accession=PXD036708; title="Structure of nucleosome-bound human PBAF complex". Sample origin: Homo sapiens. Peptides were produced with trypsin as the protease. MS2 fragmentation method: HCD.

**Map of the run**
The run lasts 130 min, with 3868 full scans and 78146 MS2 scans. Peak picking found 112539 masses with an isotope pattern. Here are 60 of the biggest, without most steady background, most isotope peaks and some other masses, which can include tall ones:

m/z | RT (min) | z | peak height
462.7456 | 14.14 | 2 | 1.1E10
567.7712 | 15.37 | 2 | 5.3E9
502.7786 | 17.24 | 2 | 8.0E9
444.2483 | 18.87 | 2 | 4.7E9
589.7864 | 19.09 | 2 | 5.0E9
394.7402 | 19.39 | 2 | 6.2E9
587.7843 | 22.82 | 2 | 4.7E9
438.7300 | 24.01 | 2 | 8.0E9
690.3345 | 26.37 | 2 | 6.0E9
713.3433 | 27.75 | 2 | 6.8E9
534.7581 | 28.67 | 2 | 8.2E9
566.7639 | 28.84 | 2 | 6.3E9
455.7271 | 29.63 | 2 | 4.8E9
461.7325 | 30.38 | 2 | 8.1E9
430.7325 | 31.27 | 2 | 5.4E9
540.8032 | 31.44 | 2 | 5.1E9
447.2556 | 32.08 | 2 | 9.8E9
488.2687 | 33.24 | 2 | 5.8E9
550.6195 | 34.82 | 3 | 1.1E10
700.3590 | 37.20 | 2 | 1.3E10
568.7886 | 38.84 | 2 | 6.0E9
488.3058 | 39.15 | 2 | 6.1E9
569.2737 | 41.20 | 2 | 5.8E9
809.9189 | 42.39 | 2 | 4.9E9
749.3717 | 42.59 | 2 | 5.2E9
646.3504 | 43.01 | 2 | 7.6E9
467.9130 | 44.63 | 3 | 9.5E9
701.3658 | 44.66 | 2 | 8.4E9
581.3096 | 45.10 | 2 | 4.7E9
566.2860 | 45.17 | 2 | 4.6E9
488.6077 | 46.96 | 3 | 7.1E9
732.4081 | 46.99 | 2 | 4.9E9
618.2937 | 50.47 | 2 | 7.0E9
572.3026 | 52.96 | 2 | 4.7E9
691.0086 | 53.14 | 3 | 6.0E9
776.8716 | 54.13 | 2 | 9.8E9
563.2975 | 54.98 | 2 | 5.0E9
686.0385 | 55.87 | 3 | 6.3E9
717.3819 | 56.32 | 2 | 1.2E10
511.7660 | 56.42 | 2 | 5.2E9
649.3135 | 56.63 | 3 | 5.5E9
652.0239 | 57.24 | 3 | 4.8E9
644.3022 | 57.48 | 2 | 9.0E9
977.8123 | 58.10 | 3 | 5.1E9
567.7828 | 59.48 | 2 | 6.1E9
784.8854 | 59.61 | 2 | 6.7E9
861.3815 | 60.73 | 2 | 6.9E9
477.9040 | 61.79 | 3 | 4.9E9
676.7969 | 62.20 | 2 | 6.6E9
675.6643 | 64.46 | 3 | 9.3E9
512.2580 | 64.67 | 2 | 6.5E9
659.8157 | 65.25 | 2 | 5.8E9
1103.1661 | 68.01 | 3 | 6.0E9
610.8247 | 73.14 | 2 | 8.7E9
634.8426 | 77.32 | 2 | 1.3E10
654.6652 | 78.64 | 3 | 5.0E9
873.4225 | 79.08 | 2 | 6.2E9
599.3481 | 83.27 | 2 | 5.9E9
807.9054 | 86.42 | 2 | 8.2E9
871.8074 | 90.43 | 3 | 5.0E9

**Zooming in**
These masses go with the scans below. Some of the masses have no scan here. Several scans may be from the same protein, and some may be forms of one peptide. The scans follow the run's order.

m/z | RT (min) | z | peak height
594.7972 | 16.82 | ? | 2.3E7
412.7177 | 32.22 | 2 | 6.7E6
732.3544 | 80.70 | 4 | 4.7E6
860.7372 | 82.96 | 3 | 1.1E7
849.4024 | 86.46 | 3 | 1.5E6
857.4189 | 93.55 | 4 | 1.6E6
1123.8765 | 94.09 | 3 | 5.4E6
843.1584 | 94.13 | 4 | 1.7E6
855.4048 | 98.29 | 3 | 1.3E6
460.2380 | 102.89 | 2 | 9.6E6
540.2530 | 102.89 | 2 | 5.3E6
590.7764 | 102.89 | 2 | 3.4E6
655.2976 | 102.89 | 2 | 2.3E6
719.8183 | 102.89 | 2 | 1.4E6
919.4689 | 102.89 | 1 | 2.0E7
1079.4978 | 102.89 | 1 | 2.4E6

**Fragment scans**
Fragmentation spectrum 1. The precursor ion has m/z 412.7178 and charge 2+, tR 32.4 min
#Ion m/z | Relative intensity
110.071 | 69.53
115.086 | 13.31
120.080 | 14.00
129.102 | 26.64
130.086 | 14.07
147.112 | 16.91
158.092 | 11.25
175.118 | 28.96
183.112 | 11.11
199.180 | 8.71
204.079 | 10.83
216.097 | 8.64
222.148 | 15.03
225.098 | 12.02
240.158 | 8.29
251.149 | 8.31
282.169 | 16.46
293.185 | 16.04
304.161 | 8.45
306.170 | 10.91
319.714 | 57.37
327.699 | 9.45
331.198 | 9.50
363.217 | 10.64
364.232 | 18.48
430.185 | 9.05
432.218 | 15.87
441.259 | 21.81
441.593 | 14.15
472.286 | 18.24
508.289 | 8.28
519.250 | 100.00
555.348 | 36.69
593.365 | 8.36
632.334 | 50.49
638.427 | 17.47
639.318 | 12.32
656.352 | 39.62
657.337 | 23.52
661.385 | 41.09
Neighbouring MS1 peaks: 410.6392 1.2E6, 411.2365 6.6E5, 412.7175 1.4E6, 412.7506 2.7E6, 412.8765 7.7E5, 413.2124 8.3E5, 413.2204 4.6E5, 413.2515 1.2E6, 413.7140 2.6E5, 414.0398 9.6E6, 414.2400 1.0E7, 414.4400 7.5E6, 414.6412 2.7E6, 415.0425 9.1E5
Annotated peaks: 147.112 -> y(1) | 593.365 -> y(5) | 129.102 -> y(1)-18 | 130.086 -> y(1)-17 | 204.079 -> a(2) | 120.080 -> immonium F
Call: C[Carbamidomethyl]AVLSFK [probable]

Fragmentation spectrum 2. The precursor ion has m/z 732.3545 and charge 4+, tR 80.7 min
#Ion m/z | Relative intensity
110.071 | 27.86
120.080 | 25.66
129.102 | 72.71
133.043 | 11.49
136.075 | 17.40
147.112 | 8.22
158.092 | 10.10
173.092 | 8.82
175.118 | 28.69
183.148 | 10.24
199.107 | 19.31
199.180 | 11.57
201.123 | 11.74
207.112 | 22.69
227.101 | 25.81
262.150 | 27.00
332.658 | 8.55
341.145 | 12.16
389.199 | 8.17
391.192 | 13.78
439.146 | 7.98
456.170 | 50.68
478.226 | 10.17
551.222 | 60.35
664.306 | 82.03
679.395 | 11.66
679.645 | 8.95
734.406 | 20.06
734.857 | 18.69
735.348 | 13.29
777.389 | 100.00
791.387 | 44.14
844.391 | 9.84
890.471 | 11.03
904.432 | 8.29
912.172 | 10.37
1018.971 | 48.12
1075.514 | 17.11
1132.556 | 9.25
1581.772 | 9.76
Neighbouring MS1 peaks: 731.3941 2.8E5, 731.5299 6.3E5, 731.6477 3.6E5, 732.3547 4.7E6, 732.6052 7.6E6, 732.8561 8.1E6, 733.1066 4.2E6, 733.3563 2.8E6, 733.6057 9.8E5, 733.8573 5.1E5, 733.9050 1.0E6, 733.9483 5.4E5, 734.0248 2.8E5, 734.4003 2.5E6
Annotated peaks: 175.118 -> y(1) | 262.150 -> y(2) | 391.192 -> y(3) | 551.222 -> y(4) | 664.306 -> y(5) | 332.658 -> y(5)^2+ | 777.389 -> y(6) | 389.199 -> y(6)^2+ | 890.471 -> y(7) | 478.226 -> b(4) | 1581.772 -> b(13) | 791.387 -> b(13)^2+ | 904.432 -> b(15)^2+ | 1018.971 -> b(17)^2+ | 679.645 -> b(17)^3+ | 1075.514 -> b(18)^2+ | 158.092 -> y(1)-17 | 207.112 -> a(2) | 199.107 -> internal-PT | 201.123 -> internal-LS | 227.101 -> internal-PE | 341.145 -> internal-PEN | 456.170 -> internal-PEND | 120.080 -> immonium F | 133.043 -> immonium C(cam)
Call: SFKDFLSC[Carbamidomethyl]RPTEIPENDILLC[Carbamidomethyl]ESR [probable]

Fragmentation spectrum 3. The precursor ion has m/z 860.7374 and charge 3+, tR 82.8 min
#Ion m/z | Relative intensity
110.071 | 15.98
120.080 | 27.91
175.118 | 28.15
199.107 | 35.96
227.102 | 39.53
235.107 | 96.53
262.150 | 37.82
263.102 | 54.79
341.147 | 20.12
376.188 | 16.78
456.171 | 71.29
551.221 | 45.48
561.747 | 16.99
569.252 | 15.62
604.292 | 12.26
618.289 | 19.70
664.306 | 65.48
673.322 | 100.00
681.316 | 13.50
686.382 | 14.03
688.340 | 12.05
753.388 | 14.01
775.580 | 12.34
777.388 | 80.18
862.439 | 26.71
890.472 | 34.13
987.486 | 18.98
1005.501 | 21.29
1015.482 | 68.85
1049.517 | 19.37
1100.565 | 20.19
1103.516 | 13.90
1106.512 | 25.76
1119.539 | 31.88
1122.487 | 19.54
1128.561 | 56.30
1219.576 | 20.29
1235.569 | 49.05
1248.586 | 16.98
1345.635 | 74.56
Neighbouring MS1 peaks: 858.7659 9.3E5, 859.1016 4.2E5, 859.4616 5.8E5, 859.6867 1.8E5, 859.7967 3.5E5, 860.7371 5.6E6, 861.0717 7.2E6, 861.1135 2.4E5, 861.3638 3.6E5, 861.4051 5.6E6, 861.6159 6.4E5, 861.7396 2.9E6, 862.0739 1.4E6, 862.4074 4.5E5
Against scan 2, this peptide measures about 346.20 Da lighter. Recurring here: scan 2's y(1), y(2), y(4), y(5), y(6) and y(7). Shifted by that mass, divided by the ion's charge: that scan's b(13) to 1235.569 (b(10) here), b(13)^2+ to 618.289 (b(10)^2+ here).
Annotated peaks: 175.118 -> y(1) | 262.150 -> y(2) | 551.221 -> y(4) | 664.306 -> y(5) | 777.388 -> y(6) | 890.472 -> y(7) | 1005.501 -> y(8) | 1119.539 -> y(9) | 1248.586 -> y(10) | 1345.635 -> y(11) | 673.322 -> y(11)^2+ | 263.102 -> b(2) | 376.188 -> b(3) | 1122.487 -> b(9) | 561.747 -> b(9)^2+ | 1235.569 -> b(10) | 618.289 -> b(10)^2+ | 987.486 -> y(8)-18 | 235.107 -> a(2) | 199.107 -> internal-PE-28 | 227.102 -> internal-PE | 341.147 -> internal-PEN | 456.171 -> internal-PEND | 569.252 -> internal-PENDI | 120.080 -> immonium F
Call: DFLSC[Carbamidomethyl]RP[Oxidation]TEIPENDILLC[Carbamidomethyl]ESR [favoured]

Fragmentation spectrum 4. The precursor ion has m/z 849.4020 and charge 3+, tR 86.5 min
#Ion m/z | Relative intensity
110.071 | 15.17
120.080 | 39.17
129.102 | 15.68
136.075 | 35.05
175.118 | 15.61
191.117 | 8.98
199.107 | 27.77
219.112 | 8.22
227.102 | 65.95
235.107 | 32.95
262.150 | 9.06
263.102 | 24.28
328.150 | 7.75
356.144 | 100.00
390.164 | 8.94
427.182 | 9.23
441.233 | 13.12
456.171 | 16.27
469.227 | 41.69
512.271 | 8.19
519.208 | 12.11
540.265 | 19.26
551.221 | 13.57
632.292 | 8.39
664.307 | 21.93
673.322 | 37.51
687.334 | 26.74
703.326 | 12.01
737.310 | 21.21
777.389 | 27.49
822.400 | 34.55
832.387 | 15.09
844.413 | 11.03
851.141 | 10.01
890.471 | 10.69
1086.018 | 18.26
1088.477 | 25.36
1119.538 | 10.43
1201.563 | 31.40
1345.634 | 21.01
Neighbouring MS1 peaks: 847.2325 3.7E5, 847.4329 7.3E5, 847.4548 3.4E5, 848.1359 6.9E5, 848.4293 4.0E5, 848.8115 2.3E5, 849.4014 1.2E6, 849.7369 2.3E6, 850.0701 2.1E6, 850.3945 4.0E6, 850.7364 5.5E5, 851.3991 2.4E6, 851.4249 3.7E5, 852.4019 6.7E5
Annotated peaks: 175.118 -> y(1) | 262.150 -> y(2) | 551.221 -> y(4) | 664.307 -> y(5) | 777.389 -> y(6) | 890.471 -> y(7) | 1119.538 -> y(9) | 1345.634 -> y(11) | 673.322 -> y(11)^2+ | 1086.018 -> y(18)^2+ | 263.102 -> b(2) | 1088.477 -> b(9) | 1201.563 -> b(10) | 235.107 -> a(2) | 456.171 -> internal-PEND | 469.227 -> internal-EIPE | 120.080 -> immonium F
Call: DFLSC[Carbamidomethyl]RPT[Dehydrated]EIPENDILLC[Carbamidomethyl]ESR [uncertain]; DFLS[Dehydrated]C[Carbamidomethyl]RPTEIPENDILLC[Carbamidomethyl]ESR [outside chance]; DFLSC[Carbamidomethyl]RPTE[Dehydrated]IPENDILLC[Carbamidomethyl]ESR [outside chance]

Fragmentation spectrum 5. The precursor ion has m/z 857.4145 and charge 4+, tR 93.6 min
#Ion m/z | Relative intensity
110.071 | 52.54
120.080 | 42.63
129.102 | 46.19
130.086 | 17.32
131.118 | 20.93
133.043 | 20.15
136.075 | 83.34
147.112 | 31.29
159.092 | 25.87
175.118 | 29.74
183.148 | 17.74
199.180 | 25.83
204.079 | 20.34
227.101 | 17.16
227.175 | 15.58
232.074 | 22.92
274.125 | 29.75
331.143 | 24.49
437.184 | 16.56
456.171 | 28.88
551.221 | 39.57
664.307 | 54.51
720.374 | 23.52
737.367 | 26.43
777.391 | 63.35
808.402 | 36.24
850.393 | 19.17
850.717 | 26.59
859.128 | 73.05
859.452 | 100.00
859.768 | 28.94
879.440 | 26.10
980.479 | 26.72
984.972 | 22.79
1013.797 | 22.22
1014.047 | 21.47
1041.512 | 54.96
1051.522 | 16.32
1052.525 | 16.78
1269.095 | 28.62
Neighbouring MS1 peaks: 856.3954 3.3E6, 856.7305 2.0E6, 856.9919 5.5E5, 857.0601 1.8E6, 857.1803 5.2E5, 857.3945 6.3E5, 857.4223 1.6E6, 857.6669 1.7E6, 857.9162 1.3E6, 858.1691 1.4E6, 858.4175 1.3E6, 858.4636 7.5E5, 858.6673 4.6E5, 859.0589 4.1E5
Annotated peaks: 175.118 -> y(1) | 551.221 -> y(4) | 664.307 -> y(5) | 777.391 -> y(6) | 232.074 -> b(2) | 331.143 -> b(3) | 984.972 -> b(16)^2+ | 1041.512 -> b(17)^2+ | 1269.095 -> b(21)^2+ | 133.043 -> a(1) | 204.079 -> a(2) | 456.171 -> internal-PEND | 120.080 -> immonium F
Call: C[Carbamidomethyl]AVLSFK[Carbamidomethyl]DFLSC[Carbamidomethyl]RPTEIPENDILLC[Carbamidomethyl]ESR [outside chance]; C[Carbamidomethyl]AVLSFKDFLSC[Carbamidomethyl]RPTE[Carbamidomethyl]IPENDILLC[Carbamidomethyl]ESR [outside chance]; C[Carbamidomethyl]AVLSFKD[Carbamidomethyl]FLSC[Carbamidomethyl]RPTEIPENDILLC[Carbamidomethyl]ESR [outside chance]

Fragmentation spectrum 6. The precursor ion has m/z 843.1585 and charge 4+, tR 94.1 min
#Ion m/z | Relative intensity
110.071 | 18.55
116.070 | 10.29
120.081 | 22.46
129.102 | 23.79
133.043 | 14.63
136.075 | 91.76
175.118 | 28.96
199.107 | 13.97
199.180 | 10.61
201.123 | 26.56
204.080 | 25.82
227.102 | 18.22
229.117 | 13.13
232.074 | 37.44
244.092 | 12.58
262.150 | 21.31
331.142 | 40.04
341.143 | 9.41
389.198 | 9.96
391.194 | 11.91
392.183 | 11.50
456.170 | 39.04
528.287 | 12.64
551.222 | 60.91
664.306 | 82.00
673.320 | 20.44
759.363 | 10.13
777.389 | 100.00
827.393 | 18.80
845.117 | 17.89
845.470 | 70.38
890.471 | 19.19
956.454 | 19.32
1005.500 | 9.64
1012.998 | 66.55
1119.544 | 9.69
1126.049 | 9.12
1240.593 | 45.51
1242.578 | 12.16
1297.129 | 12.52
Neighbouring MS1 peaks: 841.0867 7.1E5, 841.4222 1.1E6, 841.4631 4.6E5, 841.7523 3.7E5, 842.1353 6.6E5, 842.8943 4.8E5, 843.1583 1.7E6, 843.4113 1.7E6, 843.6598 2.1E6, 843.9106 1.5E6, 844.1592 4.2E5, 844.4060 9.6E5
Relative to scan 2, the neutral mass is about 443.22 Da heavier. Recurring here: scan 2's y(1), y(2), y(3), y(4), y(5), y(6), y(6)^2+ and y(7). Moved by the same mass, divided by the ion's charge: that scan's b(13)^2+ to 1012.998 (b(17)^2+ here), b(15)^2+ to 1126.049 (b(19)^2+ here), b(17)^3+ to 827.393 (b(21)^3+ here), b(18)^2+ to 1297.129 (b(22)^2+ here).
Annotated peaks: 175.118 -> y(1) | 262.150 -> y(2) | 391.194 -> y(3) | 551.222 -> y(4) | 664.306 -> y(5) | 777.389 -> y(6) | 389.198 -> y(6)^2+ | 890.471 -> y(7) | 1005.500 -> y(8) | 1119.544 -> y(9) | 673.320 -> y(11)^2+ | 232.074 -> b(2) | 331.142 -> b(3) | 956.454 -> b(16)^2+ | 1012.998 -> b(17)^2+ | 1126.049 -> b(19)^2+ | 827.393 -> b(21)^3+ | 1297.129 -> b(22)^2+ | 133.043 -> a(1) | 204.080 -> a(2) | 199.107 -> internal-PT | 201.123 -> internal-LS | 227.102 -> internal-PE | 229.117 -> internal-DI | 244.092 -> internal-EN | 341.143 -> internal-PEN | 456.170 -> internal-PEND | 120.081 -> immonium F
Call: C[Carbamidomethyl]AVLSFKDFLSC[Carbamidomethyl]RPTEIPENDILLC[Carbamidomethyl]ESR [probable]

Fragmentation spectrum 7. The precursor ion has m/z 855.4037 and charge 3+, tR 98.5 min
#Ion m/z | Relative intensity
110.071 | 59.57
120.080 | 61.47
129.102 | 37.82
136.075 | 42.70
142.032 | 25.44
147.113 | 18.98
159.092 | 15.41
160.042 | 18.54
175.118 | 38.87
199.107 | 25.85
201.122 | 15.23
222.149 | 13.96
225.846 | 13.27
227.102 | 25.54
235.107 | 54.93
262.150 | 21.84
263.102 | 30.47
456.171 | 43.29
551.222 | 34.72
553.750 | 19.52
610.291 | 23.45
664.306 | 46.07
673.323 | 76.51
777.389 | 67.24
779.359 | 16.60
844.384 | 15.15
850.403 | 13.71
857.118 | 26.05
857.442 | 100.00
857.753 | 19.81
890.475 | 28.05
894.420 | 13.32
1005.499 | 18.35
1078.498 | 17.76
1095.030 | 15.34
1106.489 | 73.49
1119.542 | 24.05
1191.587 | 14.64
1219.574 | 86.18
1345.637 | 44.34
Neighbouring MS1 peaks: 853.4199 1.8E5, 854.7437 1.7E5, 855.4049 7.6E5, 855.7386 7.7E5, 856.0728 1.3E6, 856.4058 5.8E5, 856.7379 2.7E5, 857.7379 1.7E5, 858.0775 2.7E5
Against scan 2, the neutral mass is about 362.20 Da lighter. Recurring here: scan 2's y(1), y(2), y(4), y(5), y(6) and y(7). Moved by the same mass, divided by the ion's charge: that scan's b(13) to 1219.574 (b(10) here), b(13)^2+ to 610.291 (b(10)^2+ here), b(18)^2+ to 894.420 (b(15)^2+ here).
Annotated peaks: 175.118 -> y(1) | 262.150 -> y(2) | 551.222 -> y(4) | 664.306 -> y(5) | 777.389 -> y(6) | 890.475 -> y(7) | 1005.499 -> y(8) | 1119.542 -> y(9) | 1345.637 -> y(11) | 673.323 -> y(11)^2+ | 263.102 -> b(2) | 1106.489 -> b(9) | 553.750 -> b(9)^2+ | 1219.574 -> b(10) | 610.291 -> b(10)^2+ | 894.420 -> b(15)^2+ | 235.107 -> a(2) | 1078.498 -> a(9) | 1191.587 -> a(10) | 199.107 -> internal-PT | 201.122 -> internal-LS | 227.102 -> internal-PE | 456.171 -> internal-PEND | 120.080 -> immonium F
Call: DFLSC[Carbamidomethyl]RPTEIPENDILLC[Carbamidomethyl]ESR [secure]

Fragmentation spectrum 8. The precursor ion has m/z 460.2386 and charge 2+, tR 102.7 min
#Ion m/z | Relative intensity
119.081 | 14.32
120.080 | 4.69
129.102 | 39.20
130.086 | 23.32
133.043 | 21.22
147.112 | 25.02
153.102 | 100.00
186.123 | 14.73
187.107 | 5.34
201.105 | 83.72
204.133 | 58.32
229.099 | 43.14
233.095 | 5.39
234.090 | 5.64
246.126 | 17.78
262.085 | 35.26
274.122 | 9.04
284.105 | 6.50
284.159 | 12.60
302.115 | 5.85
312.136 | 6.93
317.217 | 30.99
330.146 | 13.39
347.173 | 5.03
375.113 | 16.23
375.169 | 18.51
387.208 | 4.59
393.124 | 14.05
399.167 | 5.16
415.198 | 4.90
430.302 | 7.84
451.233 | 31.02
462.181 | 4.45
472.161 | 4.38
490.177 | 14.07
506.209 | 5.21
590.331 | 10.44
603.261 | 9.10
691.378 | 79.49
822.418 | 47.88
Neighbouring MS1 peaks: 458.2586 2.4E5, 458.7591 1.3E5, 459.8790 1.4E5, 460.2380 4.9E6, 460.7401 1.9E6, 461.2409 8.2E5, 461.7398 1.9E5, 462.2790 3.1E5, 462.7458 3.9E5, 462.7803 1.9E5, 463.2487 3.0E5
Annotated peaks: 147.112 -> y(1) | 204.133 -> y(2) | 317.217 -> y(3) | 430.302 -> y(4) | 590.331 -> y(5) | 691.378 -> y(6) | 822.418 -> y(7) | 229.099 -> b(2) | 330.146 -> b(3) | 490.177 -> b(4) | 603.261 -> b(5) | 129.102 -> y(1)-18 | 130.086 -> y(1)-17 | 186.123 -> y(2)-18 | 187.107 -> y(2)-17 | 312.136 -> b(3)-18 | 201.105 -> a(2) | 462.181 -> a(4) | 451.233 -> precursor-18^2+ | 233.095 -> internal-MT | 234.090 -> internal-TC[Carbamidomethyl]-28 | 246.126 -> internal-C[Carbamidomethyl]I-28 | 262.085 -> internal-TC[Carbamidomethyl] | 274.122 -> internal-C[Carbamidomethyl]I | 375.113 -> internal-MTC[Carbamidomethyl]-18 | 375.169 -> internal-TC[Carbamidomethyl]I | 387.208 -> internal-C[Carbamidomethyl]IL | 393.124 -> internal-MTC[Carbamidomethyl] | 506.209 -> internal-MTC[Carbamidomethyl]I | 133.043 -> immonium C(cam)
Call: PMTC[Carbamidomethyl]ILGK [secure]

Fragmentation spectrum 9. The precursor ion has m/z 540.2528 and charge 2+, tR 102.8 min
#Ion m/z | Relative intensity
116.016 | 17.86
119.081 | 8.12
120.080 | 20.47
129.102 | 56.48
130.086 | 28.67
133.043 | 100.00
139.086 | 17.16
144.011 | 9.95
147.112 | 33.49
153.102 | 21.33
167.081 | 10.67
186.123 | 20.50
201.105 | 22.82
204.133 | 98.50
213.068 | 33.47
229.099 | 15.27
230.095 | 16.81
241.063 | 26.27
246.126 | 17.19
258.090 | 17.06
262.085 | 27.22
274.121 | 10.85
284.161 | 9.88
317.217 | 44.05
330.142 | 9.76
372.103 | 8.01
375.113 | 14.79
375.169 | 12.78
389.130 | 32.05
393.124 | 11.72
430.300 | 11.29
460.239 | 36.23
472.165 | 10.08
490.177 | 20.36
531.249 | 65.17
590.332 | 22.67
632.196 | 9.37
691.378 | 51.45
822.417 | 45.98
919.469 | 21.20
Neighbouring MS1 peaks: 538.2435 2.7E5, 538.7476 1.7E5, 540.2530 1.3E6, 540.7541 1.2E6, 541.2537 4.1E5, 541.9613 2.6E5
Against scan 8, the neutral mass is about 160.03 Da heavier. The two peak together, so the shorter may have broken off the longer in the ion source. Recurring here: scan 8's y(1), y(2), y(3), y(4), y(5), y(6) and y(7). Shifted by that mass: scan 8's b(2) to 389.130 (b(3) here), b(3) to 490.177 (b(4) here).
Annotated peaks: 147.112 -> y(1) | 204.133 -> y(2) | 317.217 -> y(3) | 430.300 -> y(4) | 590.332 -> y(5) | 691.378 -> y(6) | 822.417 -> y(7) | 919.469 -> y(8) | 460.239 -> y(8)^2+ | 258.090 -> b(2) | 389.130 -> b(3) | 490.177 -> b(4) | 129.102 -> y(1)-18 | 130.086 -> y(1)-17 | 186.123 -> y(2)-18 | 472.165 -> b(4)-18 | 632.196 -> b(5)-18 | 133.043 -> a(1) | 230.095 -> a(2) | 531.249 -> precursor-18^2+ | 201.105 -> internal-PM-28 | 229.099 -> internal-PM | 246.126 -> internal-C[Carbamidomethyl]I-28 | 262.085 -> internal-TC[Carbamidomethyl] | 274.121 -> internal-C[Carbamidomethyl]I | 375.113 -> internal-MTC[Carbamidomethyl]-18 | 375.169 -> internal-TC[Carbamidomethyl]I | 393.124 -> internal-MTC[Carbamidomethyl]
Call: C[Carbamidomethyl]PMTC[Carbamidomethyl]ILGK [secure]

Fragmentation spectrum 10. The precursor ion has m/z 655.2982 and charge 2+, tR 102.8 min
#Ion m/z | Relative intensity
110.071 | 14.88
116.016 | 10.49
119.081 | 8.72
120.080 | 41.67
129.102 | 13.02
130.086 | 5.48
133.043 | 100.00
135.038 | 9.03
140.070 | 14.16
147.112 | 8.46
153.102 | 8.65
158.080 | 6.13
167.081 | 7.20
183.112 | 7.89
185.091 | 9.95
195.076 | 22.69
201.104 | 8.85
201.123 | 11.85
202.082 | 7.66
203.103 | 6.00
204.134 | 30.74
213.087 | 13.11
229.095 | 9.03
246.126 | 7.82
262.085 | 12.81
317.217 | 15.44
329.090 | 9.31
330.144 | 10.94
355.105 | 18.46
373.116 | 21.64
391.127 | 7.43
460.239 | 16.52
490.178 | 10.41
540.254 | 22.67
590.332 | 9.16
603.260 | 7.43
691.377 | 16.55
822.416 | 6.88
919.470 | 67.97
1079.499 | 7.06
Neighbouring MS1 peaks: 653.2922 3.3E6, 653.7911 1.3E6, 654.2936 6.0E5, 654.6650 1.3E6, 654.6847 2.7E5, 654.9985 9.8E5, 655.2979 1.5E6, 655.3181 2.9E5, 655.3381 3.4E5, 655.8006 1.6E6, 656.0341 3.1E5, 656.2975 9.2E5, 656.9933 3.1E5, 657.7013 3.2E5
Relative to scan 9, the neutral mass is about 230.09 Da heavier. The two peak together, so the shorter may have broken off the longer in the ion source. The peaks in common include that scan's y(1), y(2), y(3), y(5), y(6), y(7), y(8) and y(8)^2+.
Annotated peaks: 147.112 -> y(1) | 204.134 -> y(2) | 317.217 -> y(3) | 590.332 -> y(5) | 691.377 -> y(6) | 822.416 -> y(7) | 919.470 -> y(8) | 460.239 -> y(8)^2+ | 1079.499 -> y(9) | 540.254 -> y(9)^2+ | 391.127 -> b(3) | 129.102 -> y(1)-18 | 130.086 -> y(1)-17 | 213.087 -> b(2)-18 | 373.116 -> b(3)-18 | 203.103 -> a(2) | 330.144 -> internal-PMT | 490.178 -> internal-TC[Carbamidomethyl]PM | 603.260 -> internal-PMTC[Carbamidomethyl]I | 133.043 -> immonium C(cam)
Call: ETC[Carbamidomethyl]PMTC[Carbamidomethyl]ILGK [secure]

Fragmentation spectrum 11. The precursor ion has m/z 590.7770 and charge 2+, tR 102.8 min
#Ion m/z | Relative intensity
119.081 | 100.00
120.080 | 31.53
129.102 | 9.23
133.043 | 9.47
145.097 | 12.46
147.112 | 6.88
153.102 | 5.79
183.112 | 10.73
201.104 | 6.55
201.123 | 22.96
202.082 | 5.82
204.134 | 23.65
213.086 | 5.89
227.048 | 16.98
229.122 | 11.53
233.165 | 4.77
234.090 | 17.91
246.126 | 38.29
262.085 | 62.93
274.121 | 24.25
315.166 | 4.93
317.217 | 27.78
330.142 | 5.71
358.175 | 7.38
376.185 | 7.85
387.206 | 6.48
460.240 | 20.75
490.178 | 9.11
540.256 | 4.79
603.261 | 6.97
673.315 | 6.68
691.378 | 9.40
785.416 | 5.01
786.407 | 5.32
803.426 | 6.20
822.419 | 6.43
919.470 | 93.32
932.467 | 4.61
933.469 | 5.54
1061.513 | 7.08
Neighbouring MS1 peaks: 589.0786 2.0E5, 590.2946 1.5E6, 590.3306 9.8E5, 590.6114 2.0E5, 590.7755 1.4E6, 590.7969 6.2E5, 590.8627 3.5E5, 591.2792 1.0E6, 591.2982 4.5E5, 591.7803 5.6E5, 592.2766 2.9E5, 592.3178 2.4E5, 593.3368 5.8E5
Relative to scan 9, this peptide measures about 101.05 Da heavier. The two peak together, so the shorter may have broken off the longer in the ion source. Recurring here: scan 9's y(1), y(2), y(3), y(6), y(7), y(8) and y(8)^2+. Moved by the same mass: that scan's b(3) to 490.178 (b(4) here).
Annotated peaks: 147.112 -> y(1) | 204.134 -> y(2) | 317.217 -> y(3) | 691.378 -> y(6) | 822.419 -> y(7) | 919.470 -> y(8) | 460.240 -> y(8)^2+ | 540.256 -> y(9)^2+ | 262.085 -> b(2) | 490.178 -> b(4) | 129.102 -> y(1)-18 | 234.090 -> a(2) | 246.126 -> internal-C[Carbamidomethyl]I-28 | 274.121 -> internal-C[Carbamidomethyl]I | 387.206 -> internal-C[Carbamidomethyl]IL | 603.261 -> internal-PMTC[Carbamidomethyl]I | 133.043 -> immonium C(cam)
Call: TC[Carbamidomethyl]PMTC[Carbamidomethyl]ILGK [secure]

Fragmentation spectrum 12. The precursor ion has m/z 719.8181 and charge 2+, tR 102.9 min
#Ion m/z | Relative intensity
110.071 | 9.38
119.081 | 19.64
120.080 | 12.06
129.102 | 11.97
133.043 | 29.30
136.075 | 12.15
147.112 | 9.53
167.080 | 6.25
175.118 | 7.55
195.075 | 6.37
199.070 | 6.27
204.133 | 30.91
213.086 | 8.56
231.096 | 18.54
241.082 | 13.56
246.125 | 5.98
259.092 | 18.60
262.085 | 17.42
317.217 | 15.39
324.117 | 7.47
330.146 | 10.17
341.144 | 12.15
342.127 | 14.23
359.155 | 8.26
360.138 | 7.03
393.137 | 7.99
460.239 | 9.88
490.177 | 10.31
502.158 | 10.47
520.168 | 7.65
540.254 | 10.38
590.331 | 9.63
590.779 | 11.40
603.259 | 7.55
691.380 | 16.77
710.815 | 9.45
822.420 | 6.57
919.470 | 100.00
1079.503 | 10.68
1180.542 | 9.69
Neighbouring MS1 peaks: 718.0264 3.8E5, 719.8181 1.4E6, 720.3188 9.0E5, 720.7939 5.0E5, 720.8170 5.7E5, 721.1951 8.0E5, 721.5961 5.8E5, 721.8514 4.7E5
Against scan 10, the neutral mass is about 129.04 Da heavier. The two peak together, so the shorter may have broken off the longer in the ion source. Recurring here: that scan's y(3), y(5), y(6), y(7), y(8), y(8)^2+, y(9) and y(9)^2+. Moved by the same mass: scan 10's b(3) to 520.168 (b(4) here).
Annotated peaks: 147.112 -> y(1) | 204.133 -> y(2) | 317.217 -> y(3) | 590.331 -> y(5) | 691.380 -> y(6) | 822.420 -> y(7) | 919.470 -> y(8) | 460.239 -> y(8)^2+ | 1079.503 -> y(9) | 540.254 -> y(9)^2+ | 1180.542 -> y(10) | 590.779 -> y(10)^2+ | 259.092 -> b(2) | 360.138 -> b(3) | 520.168 -> b(4) | 129.102 -> y(1)-18 | 241.082 -> b(2)-18 | 342.127 -> b(3)-18 | 502.158 -> b(4)-18 | 231.096 -> a(2) | 710.815 -> precursor-18^2+ | 262.085 -> internal-TC[Carbamidomethyl] | 330.146 -> internal-PMT | 490.177 -> internal-TC[Carbamidomethyl]PM | 603.259 -> internal-PMTC[Carbamidomethyl]I | 133.043 -> immonium C(cam)
Call: EETC[Carbamidomethyl]PMTC[Carbamidomethyl]ILGK [secure]

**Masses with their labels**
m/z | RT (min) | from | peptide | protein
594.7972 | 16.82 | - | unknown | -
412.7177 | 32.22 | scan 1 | C[Carbamidomethyl]AVLSFK | PBRM1
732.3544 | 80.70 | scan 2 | SFKDFLSC[Carbamidomethyl]RPTEIPENDILLC[Carbamidomethyl]ESR | PBRM1
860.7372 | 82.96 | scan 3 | DFLSC[Carbamidomethyl]RP[Oxidation]TEIPENDILLC[Carbamidomethyl]ESR (uncertain) | PBRM1, if the peptide is right
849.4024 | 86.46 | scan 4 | DFLSC[Carbamidomethyl]RPT[Dehydrated]EIPENDILLC[Carbamidomethyl]ESR (site uncertain) | PBRM1
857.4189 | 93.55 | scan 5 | C[Carbamidomethyl]AVLSFK[Carbamidomethyl]DFLSC[Carbamidomethyl]RPTEIPENDILLC[Carbamidomethyl]ESR (only a guess) | PBRM1, if the peptide is right
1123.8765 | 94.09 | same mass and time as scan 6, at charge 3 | C[Carbamidomethyl]AVLSFKDFLSC[Carbamidomethyl]RPTEIPENDILLC[Carbamidomethyl]ESR | PBRM1
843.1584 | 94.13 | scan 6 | C[Carbamidomethyl]AVLSFKDFLSC[Carbamidomethyl]RPTEIPENDILLC[Carbamidomethyl]ESR | PBRM1
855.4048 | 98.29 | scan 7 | DFLSC[Carbamidomethyl]RPTEIPENDILLC[Carbamidomethyl]ESR | PBRM1
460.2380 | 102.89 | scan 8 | PMTC[Carbamidomethyl]ILGK | PBRM1
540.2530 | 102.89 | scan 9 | C[Carbamidomethyl]PMTC[Carbamidomethyl]ILGK | PBRM1
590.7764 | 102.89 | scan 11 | TC[Carbamidomethyl]PMTC[Carbamidomethyl]ILGK | PBRM1
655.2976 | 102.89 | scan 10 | ETC[Carbamidomethyl]PMTC[Carbamidomethyl]ILGK | PBRM1
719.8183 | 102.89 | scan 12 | EETC[Carbamidomethyl]PMTC[Carbamidomethyl]ILGK | PBRM1
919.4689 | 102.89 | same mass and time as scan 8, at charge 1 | PMTC[Carbamidomethyl]ILGK | PBRM1
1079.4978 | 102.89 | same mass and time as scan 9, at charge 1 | C[Carbamidomethyl]PMTC[Carbamidomethyl]ILGK | PBRM1

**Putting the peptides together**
- Scans 1, 2, 4, 6, 7, 8, 9, 10, 11 and 12: 9 peptides of Protein polybromo-1 (PBRM1, Q86U86). These scans cover residues 1221-1260 of its 1689 residues. Scans 3 and 5 may belong here too.